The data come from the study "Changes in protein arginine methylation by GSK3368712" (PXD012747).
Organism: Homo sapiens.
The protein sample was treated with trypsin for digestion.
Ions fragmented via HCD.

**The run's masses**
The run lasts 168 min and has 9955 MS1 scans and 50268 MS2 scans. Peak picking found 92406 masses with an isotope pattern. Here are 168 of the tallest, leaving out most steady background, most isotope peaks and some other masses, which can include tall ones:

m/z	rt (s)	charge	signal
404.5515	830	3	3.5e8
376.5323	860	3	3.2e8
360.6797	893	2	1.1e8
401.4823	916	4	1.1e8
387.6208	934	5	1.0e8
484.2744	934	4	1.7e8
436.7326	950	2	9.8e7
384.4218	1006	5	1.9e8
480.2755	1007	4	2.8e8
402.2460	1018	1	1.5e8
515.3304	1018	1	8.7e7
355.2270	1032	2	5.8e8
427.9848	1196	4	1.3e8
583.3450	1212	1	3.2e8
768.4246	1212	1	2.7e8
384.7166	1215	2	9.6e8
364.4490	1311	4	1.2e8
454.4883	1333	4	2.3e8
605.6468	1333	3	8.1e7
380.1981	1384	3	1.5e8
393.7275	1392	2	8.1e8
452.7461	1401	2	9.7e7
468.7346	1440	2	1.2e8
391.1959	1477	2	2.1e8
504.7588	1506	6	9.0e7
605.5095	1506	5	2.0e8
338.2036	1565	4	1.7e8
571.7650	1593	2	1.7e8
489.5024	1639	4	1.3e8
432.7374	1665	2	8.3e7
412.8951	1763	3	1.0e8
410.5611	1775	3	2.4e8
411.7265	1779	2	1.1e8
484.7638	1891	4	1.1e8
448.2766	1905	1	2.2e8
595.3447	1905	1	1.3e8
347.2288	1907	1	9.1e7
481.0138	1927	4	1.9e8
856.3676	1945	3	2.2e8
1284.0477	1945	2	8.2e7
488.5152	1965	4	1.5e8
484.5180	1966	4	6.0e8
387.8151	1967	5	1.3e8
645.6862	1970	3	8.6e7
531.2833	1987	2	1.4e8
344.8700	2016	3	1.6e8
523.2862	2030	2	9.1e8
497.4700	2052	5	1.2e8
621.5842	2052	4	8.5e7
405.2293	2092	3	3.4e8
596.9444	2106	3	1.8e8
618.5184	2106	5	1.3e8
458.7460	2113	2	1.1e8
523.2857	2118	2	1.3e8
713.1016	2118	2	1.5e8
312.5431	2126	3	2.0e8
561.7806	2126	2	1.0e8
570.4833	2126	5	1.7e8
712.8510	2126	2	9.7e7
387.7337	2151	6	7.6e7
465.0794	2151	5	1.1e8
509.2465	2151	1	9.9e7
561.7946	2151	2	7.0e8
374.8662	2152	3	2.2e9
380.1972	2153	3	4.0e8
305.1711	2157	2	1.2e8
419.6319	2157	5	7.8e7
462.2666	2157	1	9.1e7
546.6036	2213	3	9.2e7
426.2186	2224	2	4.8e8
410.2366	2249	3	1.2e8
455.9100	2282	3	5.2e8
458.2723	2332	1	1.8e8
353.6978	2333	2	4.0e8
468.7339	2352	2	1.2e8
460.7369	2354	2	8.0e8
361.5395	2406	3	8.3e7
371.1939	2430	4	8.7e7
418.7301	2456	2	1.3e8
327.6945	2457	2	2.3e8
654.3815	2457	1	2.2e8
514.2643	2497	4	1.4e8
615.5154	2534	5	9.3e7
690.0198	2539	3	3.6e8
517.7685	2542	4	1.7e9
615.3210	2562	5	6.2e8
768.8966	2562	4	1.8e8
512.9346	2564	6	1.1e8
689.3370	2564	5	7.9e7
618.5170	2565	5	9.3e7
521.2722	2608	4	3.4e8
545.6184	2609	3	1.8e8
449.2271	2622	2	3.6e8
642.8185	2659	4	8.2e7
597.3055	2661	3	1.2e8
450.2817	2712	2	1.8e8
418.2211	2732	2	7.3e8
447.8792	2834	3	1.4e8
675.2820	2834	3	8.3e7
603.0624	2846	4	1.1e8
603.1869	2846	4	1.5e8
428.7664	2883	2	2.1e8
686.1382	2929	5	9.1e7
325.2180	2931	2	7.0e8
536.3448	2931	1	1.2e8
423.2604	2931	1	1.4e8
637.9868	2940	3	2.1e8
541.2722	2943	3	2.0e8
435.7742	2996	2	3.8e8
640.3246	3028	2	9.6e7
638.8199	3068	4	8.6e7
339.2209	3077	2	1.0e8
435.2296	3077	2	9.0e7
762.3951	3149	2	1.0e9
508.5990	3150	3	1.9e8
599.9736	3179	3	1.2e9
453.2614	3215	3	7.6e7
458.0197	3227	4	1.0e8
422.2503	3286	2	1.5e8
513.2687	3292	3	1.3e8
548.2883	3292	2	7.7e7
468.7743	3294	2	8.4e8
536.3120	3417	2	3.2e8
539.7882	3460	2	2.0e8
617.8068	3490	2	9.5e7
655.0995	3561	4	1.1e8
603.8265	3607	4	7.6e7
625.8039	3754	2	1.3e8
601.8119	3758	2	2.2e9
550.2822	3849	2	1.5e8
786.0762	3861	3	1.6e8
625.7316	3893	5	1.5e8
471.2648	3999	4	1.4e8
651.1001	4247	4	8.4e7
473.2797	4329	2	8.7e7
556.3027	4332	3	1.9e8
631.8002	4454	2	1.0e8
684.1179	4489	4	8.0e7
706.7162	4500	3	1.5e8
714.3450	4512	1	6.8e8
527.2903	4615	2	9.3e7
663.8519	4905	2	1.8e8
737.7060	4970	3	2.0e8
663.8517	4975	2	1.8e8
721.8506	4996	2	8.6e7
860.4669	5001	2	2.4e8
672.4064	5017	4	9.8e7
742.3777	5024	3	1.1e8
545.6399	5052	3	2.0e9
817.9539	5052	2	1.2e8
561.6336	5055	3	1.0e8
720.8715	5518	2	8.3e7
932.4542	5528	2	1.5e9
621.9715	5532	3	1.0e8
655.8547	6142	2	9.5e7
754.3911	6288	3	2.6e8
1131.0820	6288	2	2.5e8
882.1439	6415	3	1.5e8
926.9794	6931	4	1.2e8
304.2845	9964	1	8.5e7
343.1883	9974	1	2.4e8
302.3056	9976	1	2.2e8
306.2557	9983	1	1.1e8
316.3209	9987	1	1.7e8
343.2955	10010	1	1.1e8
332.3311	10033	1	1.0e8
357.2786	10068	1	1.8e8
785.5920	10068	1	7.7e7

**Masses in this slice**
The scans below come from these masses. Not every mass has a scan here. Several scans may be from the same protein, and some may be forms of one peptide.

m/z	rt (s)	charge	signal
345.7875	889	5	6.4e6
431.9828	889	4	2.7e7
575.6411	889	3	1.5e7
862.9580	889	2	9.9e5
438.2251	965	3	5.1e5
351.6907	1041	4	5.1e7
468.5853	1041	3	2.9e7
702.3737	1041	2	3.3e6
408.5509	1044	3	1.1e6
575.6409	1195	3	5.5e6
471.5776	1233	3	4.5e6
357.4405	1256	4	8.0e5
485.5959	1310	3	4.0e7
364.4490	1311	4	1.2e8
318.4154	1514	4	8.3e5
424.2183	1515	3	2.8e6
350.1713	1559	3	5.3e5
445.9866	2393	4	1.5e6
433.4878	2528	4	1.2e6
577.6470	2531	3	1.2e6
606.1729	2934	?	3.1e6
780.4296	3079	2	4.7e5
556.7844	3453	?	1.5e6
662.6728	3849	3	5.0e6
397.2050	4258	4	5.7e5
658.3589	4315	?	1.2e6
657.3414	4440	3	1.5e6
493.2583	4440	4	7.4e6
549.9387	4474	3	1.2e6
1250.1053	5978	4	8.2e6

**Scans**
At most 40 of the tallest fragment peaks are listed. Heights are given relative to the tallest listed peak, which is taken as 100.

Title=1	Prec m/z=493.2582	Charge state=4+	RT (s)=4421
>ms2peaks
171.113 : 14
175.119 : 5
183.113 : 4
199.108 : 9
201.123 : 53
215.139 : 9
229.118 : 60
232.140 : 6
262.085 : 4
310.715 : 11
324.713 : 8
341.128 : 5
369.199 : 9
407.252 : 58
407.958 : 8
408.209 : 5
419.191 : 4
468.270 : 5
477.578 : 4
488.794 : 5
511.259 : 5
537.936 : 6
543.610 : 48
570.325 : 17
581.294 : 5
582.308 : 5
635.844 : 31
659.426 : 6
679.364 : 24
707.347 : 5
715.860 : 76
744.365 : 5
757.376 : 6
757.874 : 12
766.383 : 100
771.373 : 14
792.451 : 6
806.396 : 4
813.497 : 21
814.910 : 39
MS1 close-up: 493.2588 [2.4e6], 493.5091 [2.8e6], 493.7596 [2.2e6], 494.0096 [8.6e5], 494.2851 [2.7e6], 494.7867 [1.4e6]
Proposed peptide: VELPTC[+57.0215]MYR[+28.0313]LPNVHGR
Confidence: 90%
Source protein: Aminoacyl tRNA synthase complex-interacting multifunctional protein 2 (AIMP2, Q13155)
Explained peaks: {"171.113": "internal PT-28", "175.119": "y1", "199.108": "internal PT", "201.123": "a2", "229.118": "b2", "232.140": "y2", "262.085": "internal TC[+57.0215]", "369.199": "y3", "407.958": "y13^4+", "408.209": "y13^4+ M+1", "468.270": "y4", "477.578": "y11^3+", "488.794": "y8^2+", "511.259": "y12^3+", "543.610": "y13^3+", "570.325": "y9^2+", "582.308": "y5", "635.844": "y10^2+", "679.364": "y6", "707.347": "y11-17^2+", "715.860": "y11^2+", "757.376": "y12-18^2+", "757.874": "y12-17^2+", "766.383": "y12^2+", "792.451": "y7", "806.396": "y13-17^2+", "814.910": "y13^2+"}

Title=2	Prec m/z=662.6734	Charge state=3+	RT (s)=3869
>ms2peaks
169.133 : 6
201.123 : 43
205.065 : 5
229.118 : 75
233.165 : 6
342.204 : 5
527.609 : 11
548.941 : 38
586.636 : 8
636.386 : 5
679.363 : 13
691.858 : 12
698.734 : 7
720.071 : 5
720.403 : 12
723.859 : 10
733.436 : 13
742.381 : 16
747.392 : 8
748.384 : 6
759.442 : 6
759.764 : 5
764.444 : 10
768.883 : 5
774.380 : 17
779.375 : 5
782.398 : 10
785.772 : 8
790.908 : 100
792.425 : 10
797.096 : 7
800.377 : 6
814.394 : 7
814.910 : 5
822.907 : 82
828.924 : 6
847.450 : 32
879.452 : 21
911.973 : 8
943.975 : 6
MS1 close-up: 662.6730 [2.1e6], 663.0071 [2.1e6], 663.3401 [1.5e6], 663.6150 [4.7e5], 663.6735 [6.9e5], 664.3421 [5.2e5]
Proposed peptide: VELPTC[+57.0215]M[+15.9949]YR[+28.0313]LPNVHGR
Confidence: 40%
Source protein: Aminoacyl tRNA synthase complex-interacting multifunctional protein 2 (AIMP2, Q13155), if the peptide is right
Explained peaks: {"201.123": "a2", "229.118": "b2", "342.204": "b3", "548.941": "y13^3+", "586.636": "y14^3+", "679.363": "y6", "691.858": "y11-64^2+", "723.859": "y11^2+", "742.381": "y12-64^2+", "774.380": "y12^2+", "790.908": "y13-64^2+", "814.394": "y13-17^2+", "822.907": "y13^2+", "847.450": "y14-64^2+", "879.452": "y14^2+", "911.973": "y15-64^2+", "943.975": "y15^2+"}

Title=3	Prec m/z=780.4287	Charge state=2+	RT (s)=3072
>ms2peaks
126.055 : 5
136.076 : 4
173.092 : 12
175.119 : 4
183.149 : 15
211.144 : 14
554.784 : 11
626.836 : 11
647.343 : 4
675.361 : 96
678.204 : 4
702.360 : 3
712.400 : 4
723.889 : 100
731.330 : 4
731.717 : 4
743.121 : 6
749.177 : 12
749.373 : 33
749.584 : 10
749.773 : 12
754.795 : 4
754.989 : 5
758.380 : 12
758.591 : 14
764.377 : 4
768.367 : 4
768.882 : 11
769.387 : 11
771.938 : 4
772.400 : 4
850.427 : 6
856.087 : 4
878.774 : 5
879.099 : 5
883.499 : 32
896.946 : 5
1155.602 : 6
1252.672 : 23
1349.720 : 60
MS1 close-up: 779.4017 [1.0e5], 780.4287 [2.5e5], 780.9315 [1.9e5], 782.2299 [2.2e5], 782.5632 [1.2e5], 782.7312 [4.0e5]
Proposed peptide: IPPPGSQPPVLNTSR
Confidence: 90%
Source protein: Protein PRRC2B (PRRC2B, Q5JSZ5)
Explained peaks: {"175.119": "y1", "183.149": "a2", "211.144": "b2", "626.836": "y12^2+", "675.361": "y13^2+", "723.889": "y14^2+", "883.499": "y8", "1155.602": "y11", "1252.672": "y12", "1349.720": "y13"}

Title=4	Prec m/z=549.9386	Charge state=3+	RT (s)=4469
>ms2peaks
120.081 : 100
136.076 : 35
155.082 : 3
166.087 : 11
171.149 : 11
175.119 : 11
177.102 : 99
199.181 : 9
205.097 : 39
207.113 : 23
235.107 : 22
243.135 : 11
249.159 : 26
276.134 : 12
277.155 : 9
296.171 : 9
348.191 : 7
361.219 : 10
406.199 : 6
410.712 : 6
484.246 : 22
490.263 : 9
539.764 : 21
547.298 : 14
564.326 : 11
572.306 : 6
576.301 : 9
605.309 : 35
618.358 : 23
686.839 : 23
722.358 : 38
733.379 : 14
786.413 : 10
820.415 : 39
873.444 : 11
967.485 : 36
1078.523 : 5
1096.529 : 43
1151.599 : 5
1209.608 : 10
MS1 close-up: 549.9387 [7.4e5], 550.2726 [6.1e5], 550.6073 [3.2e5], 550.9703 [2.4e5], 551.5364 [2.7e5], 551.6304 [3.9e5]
Proposed peptide: GFAYIEFSDKESVR
Confidence: 99%
Source protein: Polyadenylate-binding protein 2 (PABPN1, Q86U42) (or a close relative)
Explained peaks: {"120.081": "Imm-F", "136.076": "Imm-Y", "175.119": "y1", "177.102": "a2", "205.097": "b2", "207.113": "internal AY-28", "235.107": "internal AY", "243.135": "internal IE", "249.159": "internal YI-28", "276.134": "b3", "277.155": "internal YI", "348.191": "internal AYI", "361.219": "y3", "406.199": "internal YIE", "410.712": "y7^2+", "484.246": "y8^2+", "490.263": "y4", "539.764": "y9-18^2+", "605.309": "y10^2+", "618.358": "y5", "686.839": "y11^2+", "722.358": "y12^2+", "733.379": "y6", "820.415": "y7", "967.485": "y8", "1078.523": "y9-18", "1096.529": "y9", "1209.608": "y10"}

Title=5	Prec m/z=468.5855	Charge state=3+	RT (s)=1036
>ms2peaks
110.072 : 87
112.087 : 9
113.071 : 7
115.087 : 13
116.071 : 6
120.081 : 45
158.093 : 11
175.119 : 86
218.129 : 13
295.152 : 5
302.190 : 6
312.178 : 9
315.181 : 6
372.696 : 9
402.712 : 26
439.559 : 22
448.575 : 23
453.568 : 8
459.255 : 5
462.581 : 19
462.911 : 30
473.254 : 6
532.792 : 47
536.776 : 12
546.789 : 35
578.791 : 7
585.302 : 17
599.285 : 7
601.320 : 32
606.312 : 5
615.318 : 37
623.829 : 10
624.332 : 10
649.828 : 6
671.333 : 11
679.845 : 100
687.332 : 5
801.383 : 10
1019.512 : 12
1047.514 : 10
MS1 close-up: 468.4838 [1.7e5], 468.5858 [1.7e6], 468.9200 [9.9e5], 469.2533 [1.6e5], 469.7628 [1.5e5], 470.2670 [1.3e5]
Proposed peptide: FR[+28.0313]SR[+28.0313]GGGGGGFHR
Confidence: 90%
Source protein: Splicing factor, proline- and glutamine-rich (SFPQ, P23246)
Explained peaks: {"110.072": "Imm-H", "112.087": "Imm-R-17", "120.081": "Imm-F", "158.093": "y1-17", "175.119": "y1", "295.152": "y2-17", "302.190": "b4^2+", "312.178": "y2", "315.181": "b2-17", "462.581": "p-18^3+", "462.911": "p-17^3+", "473.254": "b10^2+", "536.776": "y11^2+", "546.789": "b11^2+", "606.312": "b12-18^2+", "615.318": "b12^2+", "687.332": "y7", "801.383": "y9"}

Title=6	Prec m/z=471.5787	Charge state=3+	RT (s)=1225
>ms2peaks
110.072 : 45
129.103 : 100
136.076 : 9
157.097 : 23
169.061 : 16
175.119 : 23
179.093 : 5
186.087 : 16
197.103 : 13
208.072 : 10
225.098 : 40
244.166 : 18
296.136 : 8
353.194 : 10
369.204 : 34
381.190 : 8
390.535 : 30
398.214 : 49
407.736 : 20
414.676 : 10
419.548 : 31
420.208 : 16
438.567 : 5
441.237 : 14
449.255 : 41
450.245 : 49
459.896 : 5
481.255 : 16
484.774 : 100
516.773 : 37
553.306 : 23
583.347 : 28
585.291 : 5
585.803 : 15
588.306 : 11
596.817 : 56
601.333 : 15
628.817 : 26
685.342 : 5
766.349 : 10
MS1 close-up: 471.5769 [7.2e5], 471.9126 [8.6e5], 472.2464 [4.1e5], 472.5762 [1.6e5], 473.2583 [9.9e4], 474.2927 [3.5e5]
Proposed peptide: GVSHAM[+15.9949]GGR[+28.0313]GGINR
Confidence: 35%
Source protein: Nucleoprotein TPR (TPR, P12270), if the peptide is right
Explained peaks: {"110.072": "Imm-H", "129.103": "a2", "157.097": "b2", "175.119": "y1", "296.136": "internal SHA", "353.194": "a4", "381.190": "b4", "390.535": "y11^3+", "407.736": "y8^2+", "419.548": "y12^3+", "449.255": "y9-64^2+", "450.245": "p-64^3+", "481.255": "y9^2+", "484.774": "y10-64^2+", "516.773": "y10^2+", "596.817": "y12-64^2+", "628.817": "y12^2+"}

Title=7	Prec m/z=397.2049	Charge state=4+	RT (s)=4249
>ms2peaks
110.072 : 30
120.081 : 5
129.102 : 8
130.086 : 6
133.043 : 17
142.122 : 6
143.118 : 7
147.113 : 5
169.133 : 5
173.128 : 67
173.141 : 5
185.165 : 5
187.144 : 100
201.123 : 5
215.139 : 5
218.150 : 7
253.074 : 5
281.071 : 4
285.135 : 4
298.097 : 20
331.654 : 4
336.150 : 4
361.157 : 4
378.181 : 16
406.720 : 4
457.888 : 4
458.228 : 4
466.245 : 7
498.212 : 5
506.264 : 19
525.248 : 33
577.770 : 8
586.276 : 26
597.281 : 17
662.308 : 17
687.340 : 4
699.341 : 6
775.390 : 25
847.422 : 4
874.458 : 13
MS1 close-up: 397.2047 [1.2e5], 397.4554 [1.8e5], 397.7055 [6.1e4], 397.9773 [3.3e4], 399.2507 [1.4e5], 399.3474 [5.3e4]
Proposed peptide: TLSLC[+57.0215]HVIHFC[+57.0215]AK
Confidence: 99%
Source protein: Small ribosomal subunit protein mS29 (DAP3, P51398)
Explained peaks: {"110.072": "Imm-H", "120.081": "Imm-F", "129.102": "y1-18", "130.086": "y1-17", "133.043": "Imm-C(cam)", "147.113": "y1", "187.144": "a2", "201.123": "y2-17", "215.139": "b2", "218.150": "y2", "285.135": "internal HF", "298.097": "internal C[+57.0215]H", "331.654": "y5^2+", "361.157": "y3-17", "378.181": "y3", "457.888": "y11^3+", "498.212": "internal SLC[+57.0215]H", "506.264": "y8^2+", "525.248": "y4", "577.770": "y9-17^2+", "586.276": "y9^2+", "662.308": "y5", "775.390": "y6", "874.458": "y7"}

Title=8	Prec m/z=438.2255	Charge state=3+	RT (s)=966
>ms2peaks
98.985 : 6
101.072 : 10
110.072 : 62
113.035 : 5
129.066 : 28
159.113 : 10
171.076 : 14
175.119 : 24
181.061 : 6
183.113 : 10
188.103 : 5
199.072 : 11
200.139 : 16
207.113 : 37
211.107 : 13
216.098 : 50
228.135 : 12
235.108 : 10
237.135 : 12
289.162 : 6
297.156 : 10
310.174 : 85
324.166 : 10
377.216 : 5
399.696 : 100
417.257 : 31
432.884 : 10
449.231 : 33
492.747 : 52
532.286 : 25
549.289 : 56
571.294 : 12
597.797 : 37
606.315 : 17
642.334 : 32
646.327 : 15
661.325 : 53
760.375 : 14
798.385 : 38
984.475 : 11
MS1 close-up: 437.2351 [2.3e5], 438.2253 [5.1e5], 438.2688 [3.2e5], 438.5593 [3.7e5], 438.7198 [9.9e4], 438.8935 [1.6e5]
Proposed peptide: TNLSVHEDKNR
Confidence: 99%
Source protein: Kinesin-1 heavy chain (KIF5B, P33176) (or a close relative)
Explained peaks: {"110.072": "Imm-H", "175.119": "y1", "188.103": "a2", "199.072": "b2-17", "200.139": "internal NL-28", "216.098": "b2", "228.135": "internal NL", "237.135": "internal VH", "289.162": "y2", "324.166": "internal SVH", "399.696": "y6^2+", "417.257": "y3", "449.231": "y7^2+", "492.747": "y8^2+", "532.286": "y4", "549.289": "y9^2+", "597.797": "y10-17^2+", "606.315": "y10^2+", "661.325": "y5", "798.385": "y6"}

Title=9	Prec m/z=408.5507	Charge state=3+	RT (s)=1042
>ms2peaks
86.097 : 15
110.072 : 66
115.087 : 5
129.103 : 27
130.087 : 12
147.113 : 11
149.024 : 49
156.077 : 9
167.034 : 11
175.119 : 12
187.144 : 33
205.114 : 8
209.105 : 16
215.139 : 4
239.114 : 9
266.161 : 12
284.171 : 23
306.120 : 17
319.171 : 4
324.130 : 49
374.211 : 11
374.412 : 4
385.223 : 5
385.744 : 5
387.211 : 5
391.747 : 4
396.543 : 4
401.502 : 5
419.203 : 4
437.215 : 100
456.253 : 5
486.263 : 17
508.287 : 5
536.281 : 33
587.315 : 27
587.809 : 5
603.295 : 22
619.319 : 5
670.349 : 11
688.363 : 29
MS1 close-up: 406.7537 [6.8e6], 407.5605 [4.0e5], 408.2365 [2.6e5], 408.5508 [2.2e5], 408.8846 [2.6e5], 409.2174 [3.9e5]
Proposed peptide: HADIVTTTTHK
Confidence: 99%
Source protein: Serine hydroxymethyltransferase, mitochondrial (SHMT2, P34897)
Explained peaks: {"86.097": "Imm-L/I", "110.072": "Imm-H", "129.103": "y1-18", "130.087": "y1-17", "147.113": "y1", "209.105": "b2", "239.114": "internal TH", "266.161": "y2-18", "284.171": "y2", "306.120": "b3-18", "319.171": "b6^2+", "324.130": "b3", "385.223": "y3", "419.203": "b4-18", "437.215": "b4", "486.263": "y4", "508.287": "a5", "536.281": "b5", "587.315": "y5", "619.319": "b6-18", "670.349": "y6-18", "688.363": "y6"}

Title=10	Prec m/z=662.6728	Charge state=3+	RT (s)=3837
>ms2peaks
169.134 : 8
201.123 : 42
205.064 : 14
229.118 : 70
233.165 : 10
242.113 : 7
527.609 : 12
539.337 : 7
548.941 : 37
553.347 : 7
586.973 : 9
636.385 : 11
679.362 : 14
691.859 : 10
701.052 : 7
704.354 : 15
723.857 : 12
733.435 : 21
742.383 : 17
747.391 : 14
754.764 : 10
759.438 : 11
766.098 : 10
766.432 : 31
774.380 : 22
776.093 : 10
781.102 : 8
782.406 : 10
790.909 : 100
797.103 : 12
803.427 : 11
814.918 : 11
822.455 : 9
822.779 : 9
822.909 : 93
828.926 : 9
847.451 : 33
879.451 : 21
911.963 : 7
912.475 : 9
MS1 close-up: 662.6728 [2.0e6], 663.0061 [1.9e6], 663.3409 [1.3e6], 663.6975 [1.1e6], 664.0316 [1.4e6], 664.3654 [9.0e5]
Proposed peptide: VELPTC[+57.0215]M[+15.9949]YR[+28.0313]LPNVHGR
Confidence: 40%
Source protein: Aminoacyl tRNA synthase complex-interacting multifunctional protein 2 (AIMP2, Q13155), if the peptide is right
Explained peaks: {"201.123": "a2", "229.118": "b2", "548.941": "y13^3+", "679.362": "y6", "691.859": "y11-64^2+", "723.857": "y11^2+", "742.383": "y12-64^2+", "774.380": "y12^2+", "790.909": "y13-64^2+", "822.909": "y13^2+", "847.451": "y14-64^2+", "879.451": "y14^2+"}

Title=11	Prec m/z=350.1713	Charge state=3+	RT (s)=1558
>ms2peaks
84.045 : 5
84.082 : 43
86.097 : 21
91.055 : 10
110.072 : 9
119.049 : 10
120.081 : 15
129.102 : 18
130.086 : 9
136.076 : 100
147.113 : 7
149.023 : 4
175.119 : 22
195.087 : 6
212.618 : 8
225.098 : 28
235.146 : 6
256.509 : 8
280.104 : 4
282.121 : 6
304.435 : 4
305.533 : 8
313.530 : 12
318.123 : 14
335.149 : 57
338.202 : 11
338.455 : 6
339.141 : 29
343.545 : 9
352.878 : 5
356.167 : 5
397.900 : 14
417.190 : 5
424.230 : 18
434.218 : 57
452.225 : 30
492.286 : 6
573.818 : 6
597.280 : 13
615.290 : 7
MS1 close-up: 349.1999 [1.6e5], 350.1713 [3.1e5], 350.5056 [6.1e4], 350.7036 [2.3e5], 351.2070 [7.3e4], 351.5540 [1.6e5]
Proposed peptide: SHGGIYVC[+57.0215]R
Confidence: 99%
Source protein: B-cell antigen receptor complex-associated protein alpha chain (CD79A, P11912)
Explained peaks: {"86.097": "Imm-L/I", "110.072": "Imm-H", "136.076": "Imm-Y", "175.119": "y1", "195.087": "internal HG", "225.098": "b2", "282.121": "b3", "318.123": "y2-17", "335.149": "y2", "339.141": "b4", "417.190": "y3-17", "424.230": "a5", "434.218": "y3", "452.225": "b5", "597.280": "y4", "615.290": "b6"}

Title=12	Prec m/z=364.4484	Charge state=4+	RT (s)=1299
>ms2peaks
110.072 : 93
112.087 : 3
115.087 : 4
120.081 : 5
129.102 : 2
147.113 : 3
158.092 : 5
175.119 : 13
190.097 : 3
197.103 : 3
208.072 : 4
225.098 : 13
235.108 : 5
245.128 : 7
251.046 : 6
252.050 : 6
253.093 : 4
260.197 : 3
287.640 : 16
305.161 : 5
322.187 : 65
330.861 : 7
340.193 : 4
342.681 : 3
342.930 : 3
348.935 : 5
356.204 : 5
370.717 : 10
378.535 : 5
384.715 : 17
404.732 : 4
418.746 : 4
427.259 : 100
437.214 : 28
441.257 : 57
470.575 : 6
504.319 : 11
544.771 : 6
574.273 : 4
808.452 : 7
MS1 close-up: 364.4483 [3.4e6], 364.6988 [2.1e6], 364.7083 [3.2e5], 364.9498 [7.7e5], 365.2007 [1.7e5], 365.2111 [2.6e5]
Proposed peptide: R[+28.0313]GGGGGR[+28.0313]GGLHDFR
Confidence: 30%
Source protein: Splicing factor, proline- and glutamine-rich (SFPQ, P23246), if the peptide is right
Explained peaks: {"110.072": "Imm-H", "112.087": "Imm-R-17", "120.081": "Imm-F", "158.092": "y1-17", "175.119": "y1", "225.098": "internal HD-28", "253.093": "internal HD", "287.640": "y4^2+", "305.161": "y2-17", "322.187": "y2", "340.193": "b11^3+", "356.204": "b4", "378.535": "b12^3+", "384.715": "b9^2+", "437.214": "y3", "441.257": "b10^2+", "574.273": "y4"}

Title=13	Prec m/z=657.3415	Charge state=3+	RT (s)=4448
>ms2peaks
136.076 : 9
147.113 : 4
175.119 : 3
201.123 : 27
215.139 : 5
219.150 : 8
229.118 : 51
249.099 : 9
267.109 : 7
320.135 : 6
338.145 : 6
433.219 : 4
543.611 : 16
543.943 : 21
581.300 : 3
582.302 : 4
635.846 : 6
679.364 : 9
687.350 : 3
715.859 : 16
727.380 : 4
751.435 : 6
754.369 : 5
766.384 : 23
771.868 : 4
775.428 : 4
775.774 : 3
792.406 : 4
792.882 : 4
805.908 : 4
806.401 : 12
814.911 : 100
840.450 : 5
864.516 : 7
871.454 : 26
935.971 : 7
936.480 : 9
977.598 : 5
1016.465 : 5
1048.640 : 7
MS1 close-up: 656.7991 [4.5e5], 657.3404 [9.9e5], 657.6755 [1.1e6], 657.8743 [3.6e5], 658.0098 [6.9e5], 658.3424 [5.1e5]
Same neutral mass as scan 1, in a different charge state and at about the same time. Recurring here: scan 1's b2, y1, y6, y10^2+, y11^2+, y12^2+, y13^2+ and y13^3+.
Proposed peptide: VELPTC[+57.0215]MYR[+28.0313]LPNVHGR
Confidence: 85%
Source protein: Aminoacyl tRNA synthase complex-interacting multifunctional protein 2 (AIMP2, Q13155)
Explained peaks: {"136.076": "Imm-Y", "175.119": "y1", "201.123": "a2", "229.118": "b2", "543.611": "y13^3+", "543.943": "y13^3+ M+1", "635.846": "y10^2+", "679.364": "y6", "715.859": "y11^2+", "766.384": "y12^2+", "775.428": "y7-17", "792.406": "b13-18^2+", "805.908": "y13-18^2+", "806.401": "y13-17^2+", "814.911": "y13^2+", "871.454": "y14^2+", "935.971": "y15^2+", "936.480": "y15^2+ M+1"}

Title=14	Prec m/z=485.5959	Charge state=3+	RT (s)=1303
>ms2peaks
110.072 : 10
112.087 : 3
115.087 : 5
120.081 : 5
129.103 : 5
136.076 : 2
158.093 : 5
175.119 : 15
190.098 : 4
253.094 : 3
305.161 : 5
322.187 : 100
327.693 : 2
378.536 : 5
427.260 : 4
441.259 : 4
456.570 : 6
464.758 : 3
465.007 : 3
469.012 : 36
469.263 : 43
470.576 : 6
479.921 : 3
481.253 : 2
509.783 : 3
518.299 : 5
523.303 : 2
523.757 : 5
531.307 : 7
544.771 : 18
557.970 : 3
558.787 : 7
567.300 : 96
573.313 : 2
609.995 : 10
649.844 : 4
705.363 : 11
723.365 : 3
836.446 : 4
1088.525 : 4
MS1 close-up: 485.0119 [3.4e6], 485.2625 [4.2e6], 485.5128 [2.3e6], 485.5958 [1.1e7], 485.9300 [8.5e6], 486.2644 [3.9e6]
Proposed peptide: unknown

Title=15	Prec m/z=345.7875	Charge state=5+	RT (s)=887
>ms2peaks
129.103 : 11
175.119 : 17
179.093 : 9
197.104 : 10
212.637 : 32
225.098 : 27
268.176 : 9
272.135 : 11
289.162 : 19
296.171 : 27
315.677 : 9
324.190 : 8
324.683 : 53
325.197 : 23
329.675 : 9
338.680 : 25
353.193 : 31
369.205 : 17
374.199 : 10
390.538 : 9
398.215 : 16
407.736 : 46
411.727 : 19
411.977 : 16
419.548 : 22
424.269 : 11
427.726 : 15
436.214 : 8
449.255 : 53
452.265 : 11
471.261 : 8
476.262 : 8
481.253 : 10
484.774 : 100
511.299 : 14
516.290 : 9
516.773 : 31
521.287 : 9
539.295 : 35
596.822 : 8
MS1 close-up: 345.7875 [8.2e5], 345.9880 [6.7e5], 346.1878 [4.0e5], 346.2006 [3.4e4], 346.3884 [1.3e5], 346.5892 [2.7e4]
Proposed peptide: QR[+28.0313]GVSHAM[+15.9949]GGR[+28.0313]GGINR
Confidence: 85%
Source protein: Nucleoprotein TPR (TPR, P12270)
Explained peaks: {"175.119": "y1", "272.135": "y2-17", "289.162": "y2", "296.171": "b2-17", "338.680": "b6-17^2+", "353.193": "b3-17", "374.199": "b7-17^2+", "390.538": "y11^3+", "407.736": "y8^2+", "419.548": "y12^3+", "449.255": "y9-64^2+", "452.265": "b4-17", "481.253": "y9^2+", "484.774": "y10-64^2+", "516.290": "y5", "516.773": "y10^2+", "539.295": "b5-17"}

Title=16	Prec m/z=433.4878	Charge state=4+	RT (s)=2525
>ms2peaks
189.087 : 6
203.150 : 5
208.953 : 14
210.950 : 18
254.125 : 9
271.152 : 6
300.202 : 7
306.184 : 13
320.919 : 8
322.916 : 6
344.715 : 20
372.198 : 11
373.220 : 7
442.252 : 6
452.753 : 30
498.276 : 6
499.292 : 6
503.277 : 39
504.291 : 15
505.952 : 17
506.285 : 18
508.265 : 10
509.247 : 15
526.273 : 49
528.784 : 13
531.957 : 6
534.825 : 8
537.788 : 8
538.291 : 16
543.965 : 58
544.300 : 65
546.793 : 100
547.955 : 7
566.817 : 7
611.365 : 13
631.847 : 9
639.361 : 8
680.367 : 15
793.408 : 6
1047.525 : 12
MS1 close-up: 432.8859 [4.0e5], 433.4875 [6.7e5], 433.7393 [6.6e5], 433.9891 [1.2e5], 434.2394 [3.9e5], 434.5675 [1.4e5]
Proposed peptide: TNRPGISTTDR[+28.0313]GFPR[+28.0313]
Confidence: 90%
Source protein: Polyadenylate-binding protein 2 (PABPN1, Q86U42) (or a close relative)
Explained peaks: {"189.087": "internal ST", "203.150": "y1", "271.152": "internal NR", "300.202": "y2", "344.715": "y5^2+", "372.198": "b3", "452.753": "y7^2+", "498.276": "a5", "503.277": "y8^2+", "504.291": "y4", "505.952": "y13^3+", "506.285": "y13^3+ M+1", "508.265": "b5-18", "509.247": "b5-17", "526.273": "b5", "537.788": "y9-18^2+", "543.965": "y14^3+", "544.300": "y14^3+ M+1", "546.793": "y9^2+", "611.365": "a6", "631.847": "y11^2+", "639.361": "b6", "680.367": "y12^2+"}

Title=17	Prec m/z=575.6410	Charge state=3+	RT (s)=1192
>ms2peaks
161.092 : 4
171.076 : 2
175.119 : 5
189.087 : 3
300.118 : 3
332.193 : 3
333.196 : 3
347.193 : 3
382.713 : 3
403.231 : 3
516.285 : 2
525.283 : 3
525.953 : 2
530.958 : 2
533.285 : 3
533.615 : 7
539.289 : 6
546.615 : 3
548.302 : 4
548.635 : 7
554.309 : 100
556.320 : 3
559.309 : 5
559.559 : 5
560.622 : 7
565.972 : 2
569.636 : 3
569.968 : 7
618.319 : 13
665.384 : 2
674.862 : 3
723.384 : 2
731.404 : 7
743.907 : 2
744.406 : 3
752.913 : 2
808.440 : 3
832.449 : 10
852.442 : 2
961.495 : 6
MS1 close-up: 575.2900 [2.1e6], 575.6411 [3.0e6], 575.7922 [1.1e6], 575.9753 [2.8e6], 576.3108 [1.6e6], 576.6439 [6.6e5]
Proposed peptide: QR[+28.0313]GVSHAM[+15.9949]GGR[+28.0313]GGINR
Confidence: 35%
Source protein: Nucleoprotein TPR (TPR, P12270), if the peptide is right
Explained peaks: {"175.119": "y1", "347.193": "b6^2+", "382.713": "b7^2+", "516.285": "y5", "539.289": "b5-17", "554.309": "p-64^3+", "556.320": "b5", "569.636": "p-18^3+", "569.968": "p-17^3+", "961.495": "y9"}

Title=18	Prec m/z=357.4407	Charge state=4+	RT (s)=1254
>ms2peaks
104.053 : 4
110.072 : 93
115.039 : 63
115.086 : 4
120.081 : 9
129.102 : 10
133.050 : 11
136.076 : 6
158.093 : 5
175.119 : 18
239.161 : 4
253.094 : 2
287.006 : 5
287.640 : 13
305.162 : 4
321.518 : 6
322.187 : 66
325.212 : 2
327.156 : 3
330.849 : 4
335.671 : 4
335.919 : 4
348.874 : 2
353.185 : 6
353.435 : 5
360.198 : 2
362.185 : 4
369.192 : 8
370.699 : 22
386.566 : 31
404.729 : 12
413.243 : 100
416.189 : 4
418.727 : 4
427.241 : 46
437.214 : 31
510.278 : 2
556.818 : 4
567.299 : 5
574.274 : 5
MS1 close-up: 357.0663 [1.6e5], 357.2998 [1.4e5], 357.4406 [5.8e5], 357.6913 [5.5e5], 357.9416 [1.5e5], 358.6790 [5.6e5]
Proposed peptide: RGGGGGR[+28.0313]GGLHDFR
Confidence: 20%
Other contenders: R[+28.0313]GGGGGRGGLHDFR (confidence 15%)
The site of the modification is ambiguous.
Source protein: Splicing factor, proline- and glutamine-rich (SFPQ, P23246), if the peptide is right
Explained peaks, assuming the first: {"110.072": "Imm-H", "120.081": "Imm-F", "158.093": "y1-17", "175.119": "y1", "253.094": "internal HD", "287.640": "y4^2+", "305.162": "y2-17", "322.187": "y2", "330.849": "b11^3+", "335.671": "y5-17^2+", "353.185": "p-17^4+", "353.435": "p-17^4+ M+1", "362.185": "b9-17^2+", "369.192": "b12^3+", "370.699": "b9^2+", "418.727": "b10-17^2+", "427.241": "b10^2+", "437.214": "y3", "574.274": "y4"}

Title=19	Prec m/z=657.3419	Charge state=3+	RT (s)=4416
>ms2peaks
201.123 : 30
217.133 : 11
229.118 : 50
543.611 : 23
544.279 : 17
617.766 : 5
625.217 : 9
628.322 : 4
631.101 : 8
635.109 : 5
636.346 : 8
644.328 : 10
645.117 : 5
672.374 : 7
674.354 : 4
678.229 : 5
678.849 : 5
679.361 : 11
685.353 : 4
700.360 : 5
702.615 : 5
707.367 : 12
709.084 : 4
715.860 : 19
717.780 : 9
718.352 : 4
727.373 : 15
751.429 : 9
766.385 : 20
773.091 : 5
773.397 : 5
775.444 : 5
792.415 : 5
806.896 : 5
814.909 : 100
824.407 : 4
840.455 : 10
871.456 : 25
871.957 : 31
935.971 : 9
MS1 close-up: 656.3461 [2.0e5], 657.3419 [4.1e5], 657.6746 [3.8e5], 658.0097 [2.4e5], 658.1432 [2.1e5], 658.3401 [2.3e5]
Proposed peptide: VELPTC[+57.0215]MYR[+28.0313]LPNVHGR
Confidence: 35%
Source protein: Aminoacyl tRNA synthase complex-interacting multifunctional protein 2 (AIMP2, Q13155), if the peptide is right
Explained peaks: {"201.123": "a2", "229.118": "b2", "543.611": "y13^3+", "679.361": "y6", "715.860": "y11^2+", "766.385": "y12^2+", "814.909": "y13^2+", "871.456": "y14^2+", "871.957": "y14^2+ M+1", "935.971": "y15^2+"}

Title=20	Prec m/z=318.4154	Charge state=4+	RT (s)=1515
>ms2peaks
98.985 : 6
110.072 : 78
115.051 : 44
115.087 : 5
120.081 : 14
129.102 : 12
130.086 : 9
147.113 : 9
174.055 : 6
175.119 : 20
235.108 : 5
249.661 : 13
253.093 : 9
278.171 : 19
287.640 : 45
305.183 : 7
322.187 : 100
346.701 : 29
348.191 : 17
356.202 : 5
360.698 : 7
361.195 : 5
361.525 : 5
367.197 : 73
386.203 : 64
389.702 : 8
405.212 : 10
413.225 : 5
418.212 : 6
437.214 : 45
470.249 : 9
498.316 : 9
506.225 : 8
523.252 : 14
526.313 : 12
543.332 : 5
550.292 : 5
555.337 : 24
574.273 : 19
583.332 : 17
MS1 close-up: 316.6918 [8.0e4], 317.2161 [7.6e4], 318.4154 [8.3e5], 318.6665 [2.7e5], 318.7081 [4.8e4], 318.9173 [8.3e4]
Proposed peptide: GGGGGR[+28.0313]GGLHDFR
Confidence: 80%
Source protein: Splicing factor, proline- and glutamine-rich (SFPQ, P23246), if the peptide is right
Explained peaks: {"110.072": "Imm-H", "115.051": "b2", "120.081": "Imm-F", "175.119": "y1", "253.093": "internal HD", "287.640": "y4^2+", "322.187": "y2", "348.191": "y9^3+", "356.202": "internal GGGR[+28.0313]", "367.197": "y10^3+", "386.203": "y11^3+", "405.212": "y12^3+", "437.214": "y3", "470.249": "b6", "550.292": "y10^2+", "574.273": "y4"}

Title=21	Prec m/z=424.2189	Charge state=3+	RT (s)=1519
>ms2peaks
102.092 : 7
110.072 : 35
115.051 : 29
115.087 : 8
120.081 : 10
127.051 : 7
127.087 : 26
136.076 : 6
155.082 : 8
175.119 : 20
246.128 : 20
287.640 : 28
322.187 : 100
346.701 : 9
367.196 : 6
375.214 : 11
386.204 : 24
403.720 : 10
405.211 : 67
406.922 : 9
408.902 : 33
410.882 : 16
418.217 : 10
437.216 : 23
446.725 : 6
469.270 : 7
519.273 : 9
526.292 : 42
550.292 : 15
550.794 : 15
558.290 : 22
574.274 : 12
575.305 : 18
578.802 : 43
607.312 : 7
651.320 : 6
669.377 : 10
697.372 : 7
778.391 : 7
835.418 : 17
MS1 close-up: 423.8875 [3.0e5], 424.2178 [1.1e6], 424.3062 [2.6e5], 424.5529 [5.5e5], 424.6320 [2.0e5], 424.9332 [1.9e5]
Proposed peptide: GGGGGR[+28.0313]GGLHDFR
Confidence: 80%
Source protein: Splicing factor, proline- and glutamine-rich (SFPQ, P23246), if the peptide is right
Explained peaks: {"110.072": "Imm-H", "115.051": "b2", "120.081": "Imm-F", "175.119": "y1", "287.640": "y4^2+", "322.187": "y2", "367.196": "y10^3+", "386.204": "y11^3+", "405.211": "y12^3+", "418.217": "p-18^3+", "437.216": "y3", "550.292": "y10^2+", "550.794": "y10^2+ M+1", "574.274": "y4", "578.802": "y11^2+", "607.312": "y12^2+", "669.377": "a9", "697.372": "b9"}

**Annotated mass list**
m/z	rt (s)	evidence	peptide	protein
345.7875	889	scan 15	QR[+28.0313]GVSHAM[+15.9949]GGR[+28.0313]GGINR	TPR
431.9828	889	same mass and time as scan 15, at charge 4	QR[+28.0313]GVSHAM[+15.9949]GGR[+28.0313]GGINR	TPR
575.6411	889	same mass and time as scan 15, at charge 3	QR[+28.0313]GVSHAM[+15.9949]GGR[+28.0313]GGINR	TPR
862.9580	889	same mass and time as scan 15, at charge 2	QR[+28.0313]GVSHAM[+15.9949]GGR[+28.0313]GGINR	TPR
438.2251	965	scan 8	TNLSVHEDKNR	KIF5B (or a close relative)
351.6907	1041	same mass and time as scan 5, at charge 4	FR[+28.0313]SR[+28.0313]GGGGGGFHR	SFPQ
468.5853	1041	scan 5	FR[+28.0313]SR[+28.0313]GGGGGGFHR	SFPQ
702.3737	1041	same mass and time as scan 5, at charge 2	FR[+28.0313]SR[+28.0313]GGGGGGFHR	SFPQ
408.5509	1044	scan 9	HADIVTTTTHK	SHMT2
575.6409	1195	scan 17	QR[+28.0313]GVSHAM[+15.9949]GGR[+28.0313]GGINR (only a guess)	TPR, if the peptide is right
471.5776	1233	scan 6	GVSHAM[+15.9949]GGR[+28.0313]GGINR (only a guess)	TPR, if the peptide is right
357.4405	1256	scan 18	RGGGGGR[+28.0313]GGLHDFR (only a guess)	SFPQ, if the peptide is right
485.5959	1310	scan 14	not assigned	-
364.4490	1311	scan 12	R[+28.0313]GGGGGR[+28.0313]GGLHDFR (only a guess)	SFPQ, if the peptide is right
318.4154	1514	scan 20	GGGGGR[+28.0313]GGLHDFR (uncertain)	SFPQ, if the peptide is right
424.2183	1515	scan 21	GGGGGR[+28.0313]GGLHDFR (uncertain)	SFPQ, if the peptide is right
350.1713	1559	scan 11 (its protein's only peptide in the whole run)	SHGGIYVC[+57.0215]R	CD79A (rests on one peptide)
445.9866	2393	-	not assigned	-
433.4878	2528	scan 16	TNRPGISTTDR[+28.0313]GFPR[+28.0313]	PABPN1 (or a close relative)
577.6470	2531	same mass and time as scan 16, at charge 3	TNRPGISTTDR[+28.0313]GFPR[+28.0313]	PABPN1 (or a close relative)
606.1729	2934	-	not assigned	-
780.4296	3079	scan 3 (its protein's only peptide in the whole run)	IPPPGSQPPVLNTSR	PRRC2B (rests on one peptide)
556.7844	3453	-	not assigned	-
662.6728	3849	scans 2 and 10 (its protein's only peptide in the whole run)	VELPTC[+57.0215]M[+15.9949]YR[+28.0313]LPNVHGR (only a guess)	AIMP2, if the peptide is right (rests on one peptide)
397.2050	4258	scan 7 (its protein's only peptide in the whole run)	TLSLC[+57.0215]HVIHFC[+57.0215]AK	DAP3 (rests on one peptide)
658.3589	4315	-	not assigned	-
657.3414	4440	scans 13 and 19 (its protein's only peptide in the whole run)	VELPTC[+57.0215]MYR[+28.0313]LPNVHGR	AIMP2 (rests on one peptide)
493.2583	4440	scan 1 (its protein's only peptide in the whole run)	VELPTC[+57.0215]MYR[+28.0313]LPNVHGR	AIMP2 (rests on one peptide)
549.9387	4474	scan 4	GFAYIEFSDKESVR	PABPN1 (or a close relative)
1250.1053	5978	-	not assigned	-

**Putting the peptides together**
- Scans 4 and 16: 2 peptides of Polyadenylate-binding protein 2 (PABPN1, Q86U42). These scans cover residues 214-227 and 249-263 of its 306 residues. Each could also come from a close relative.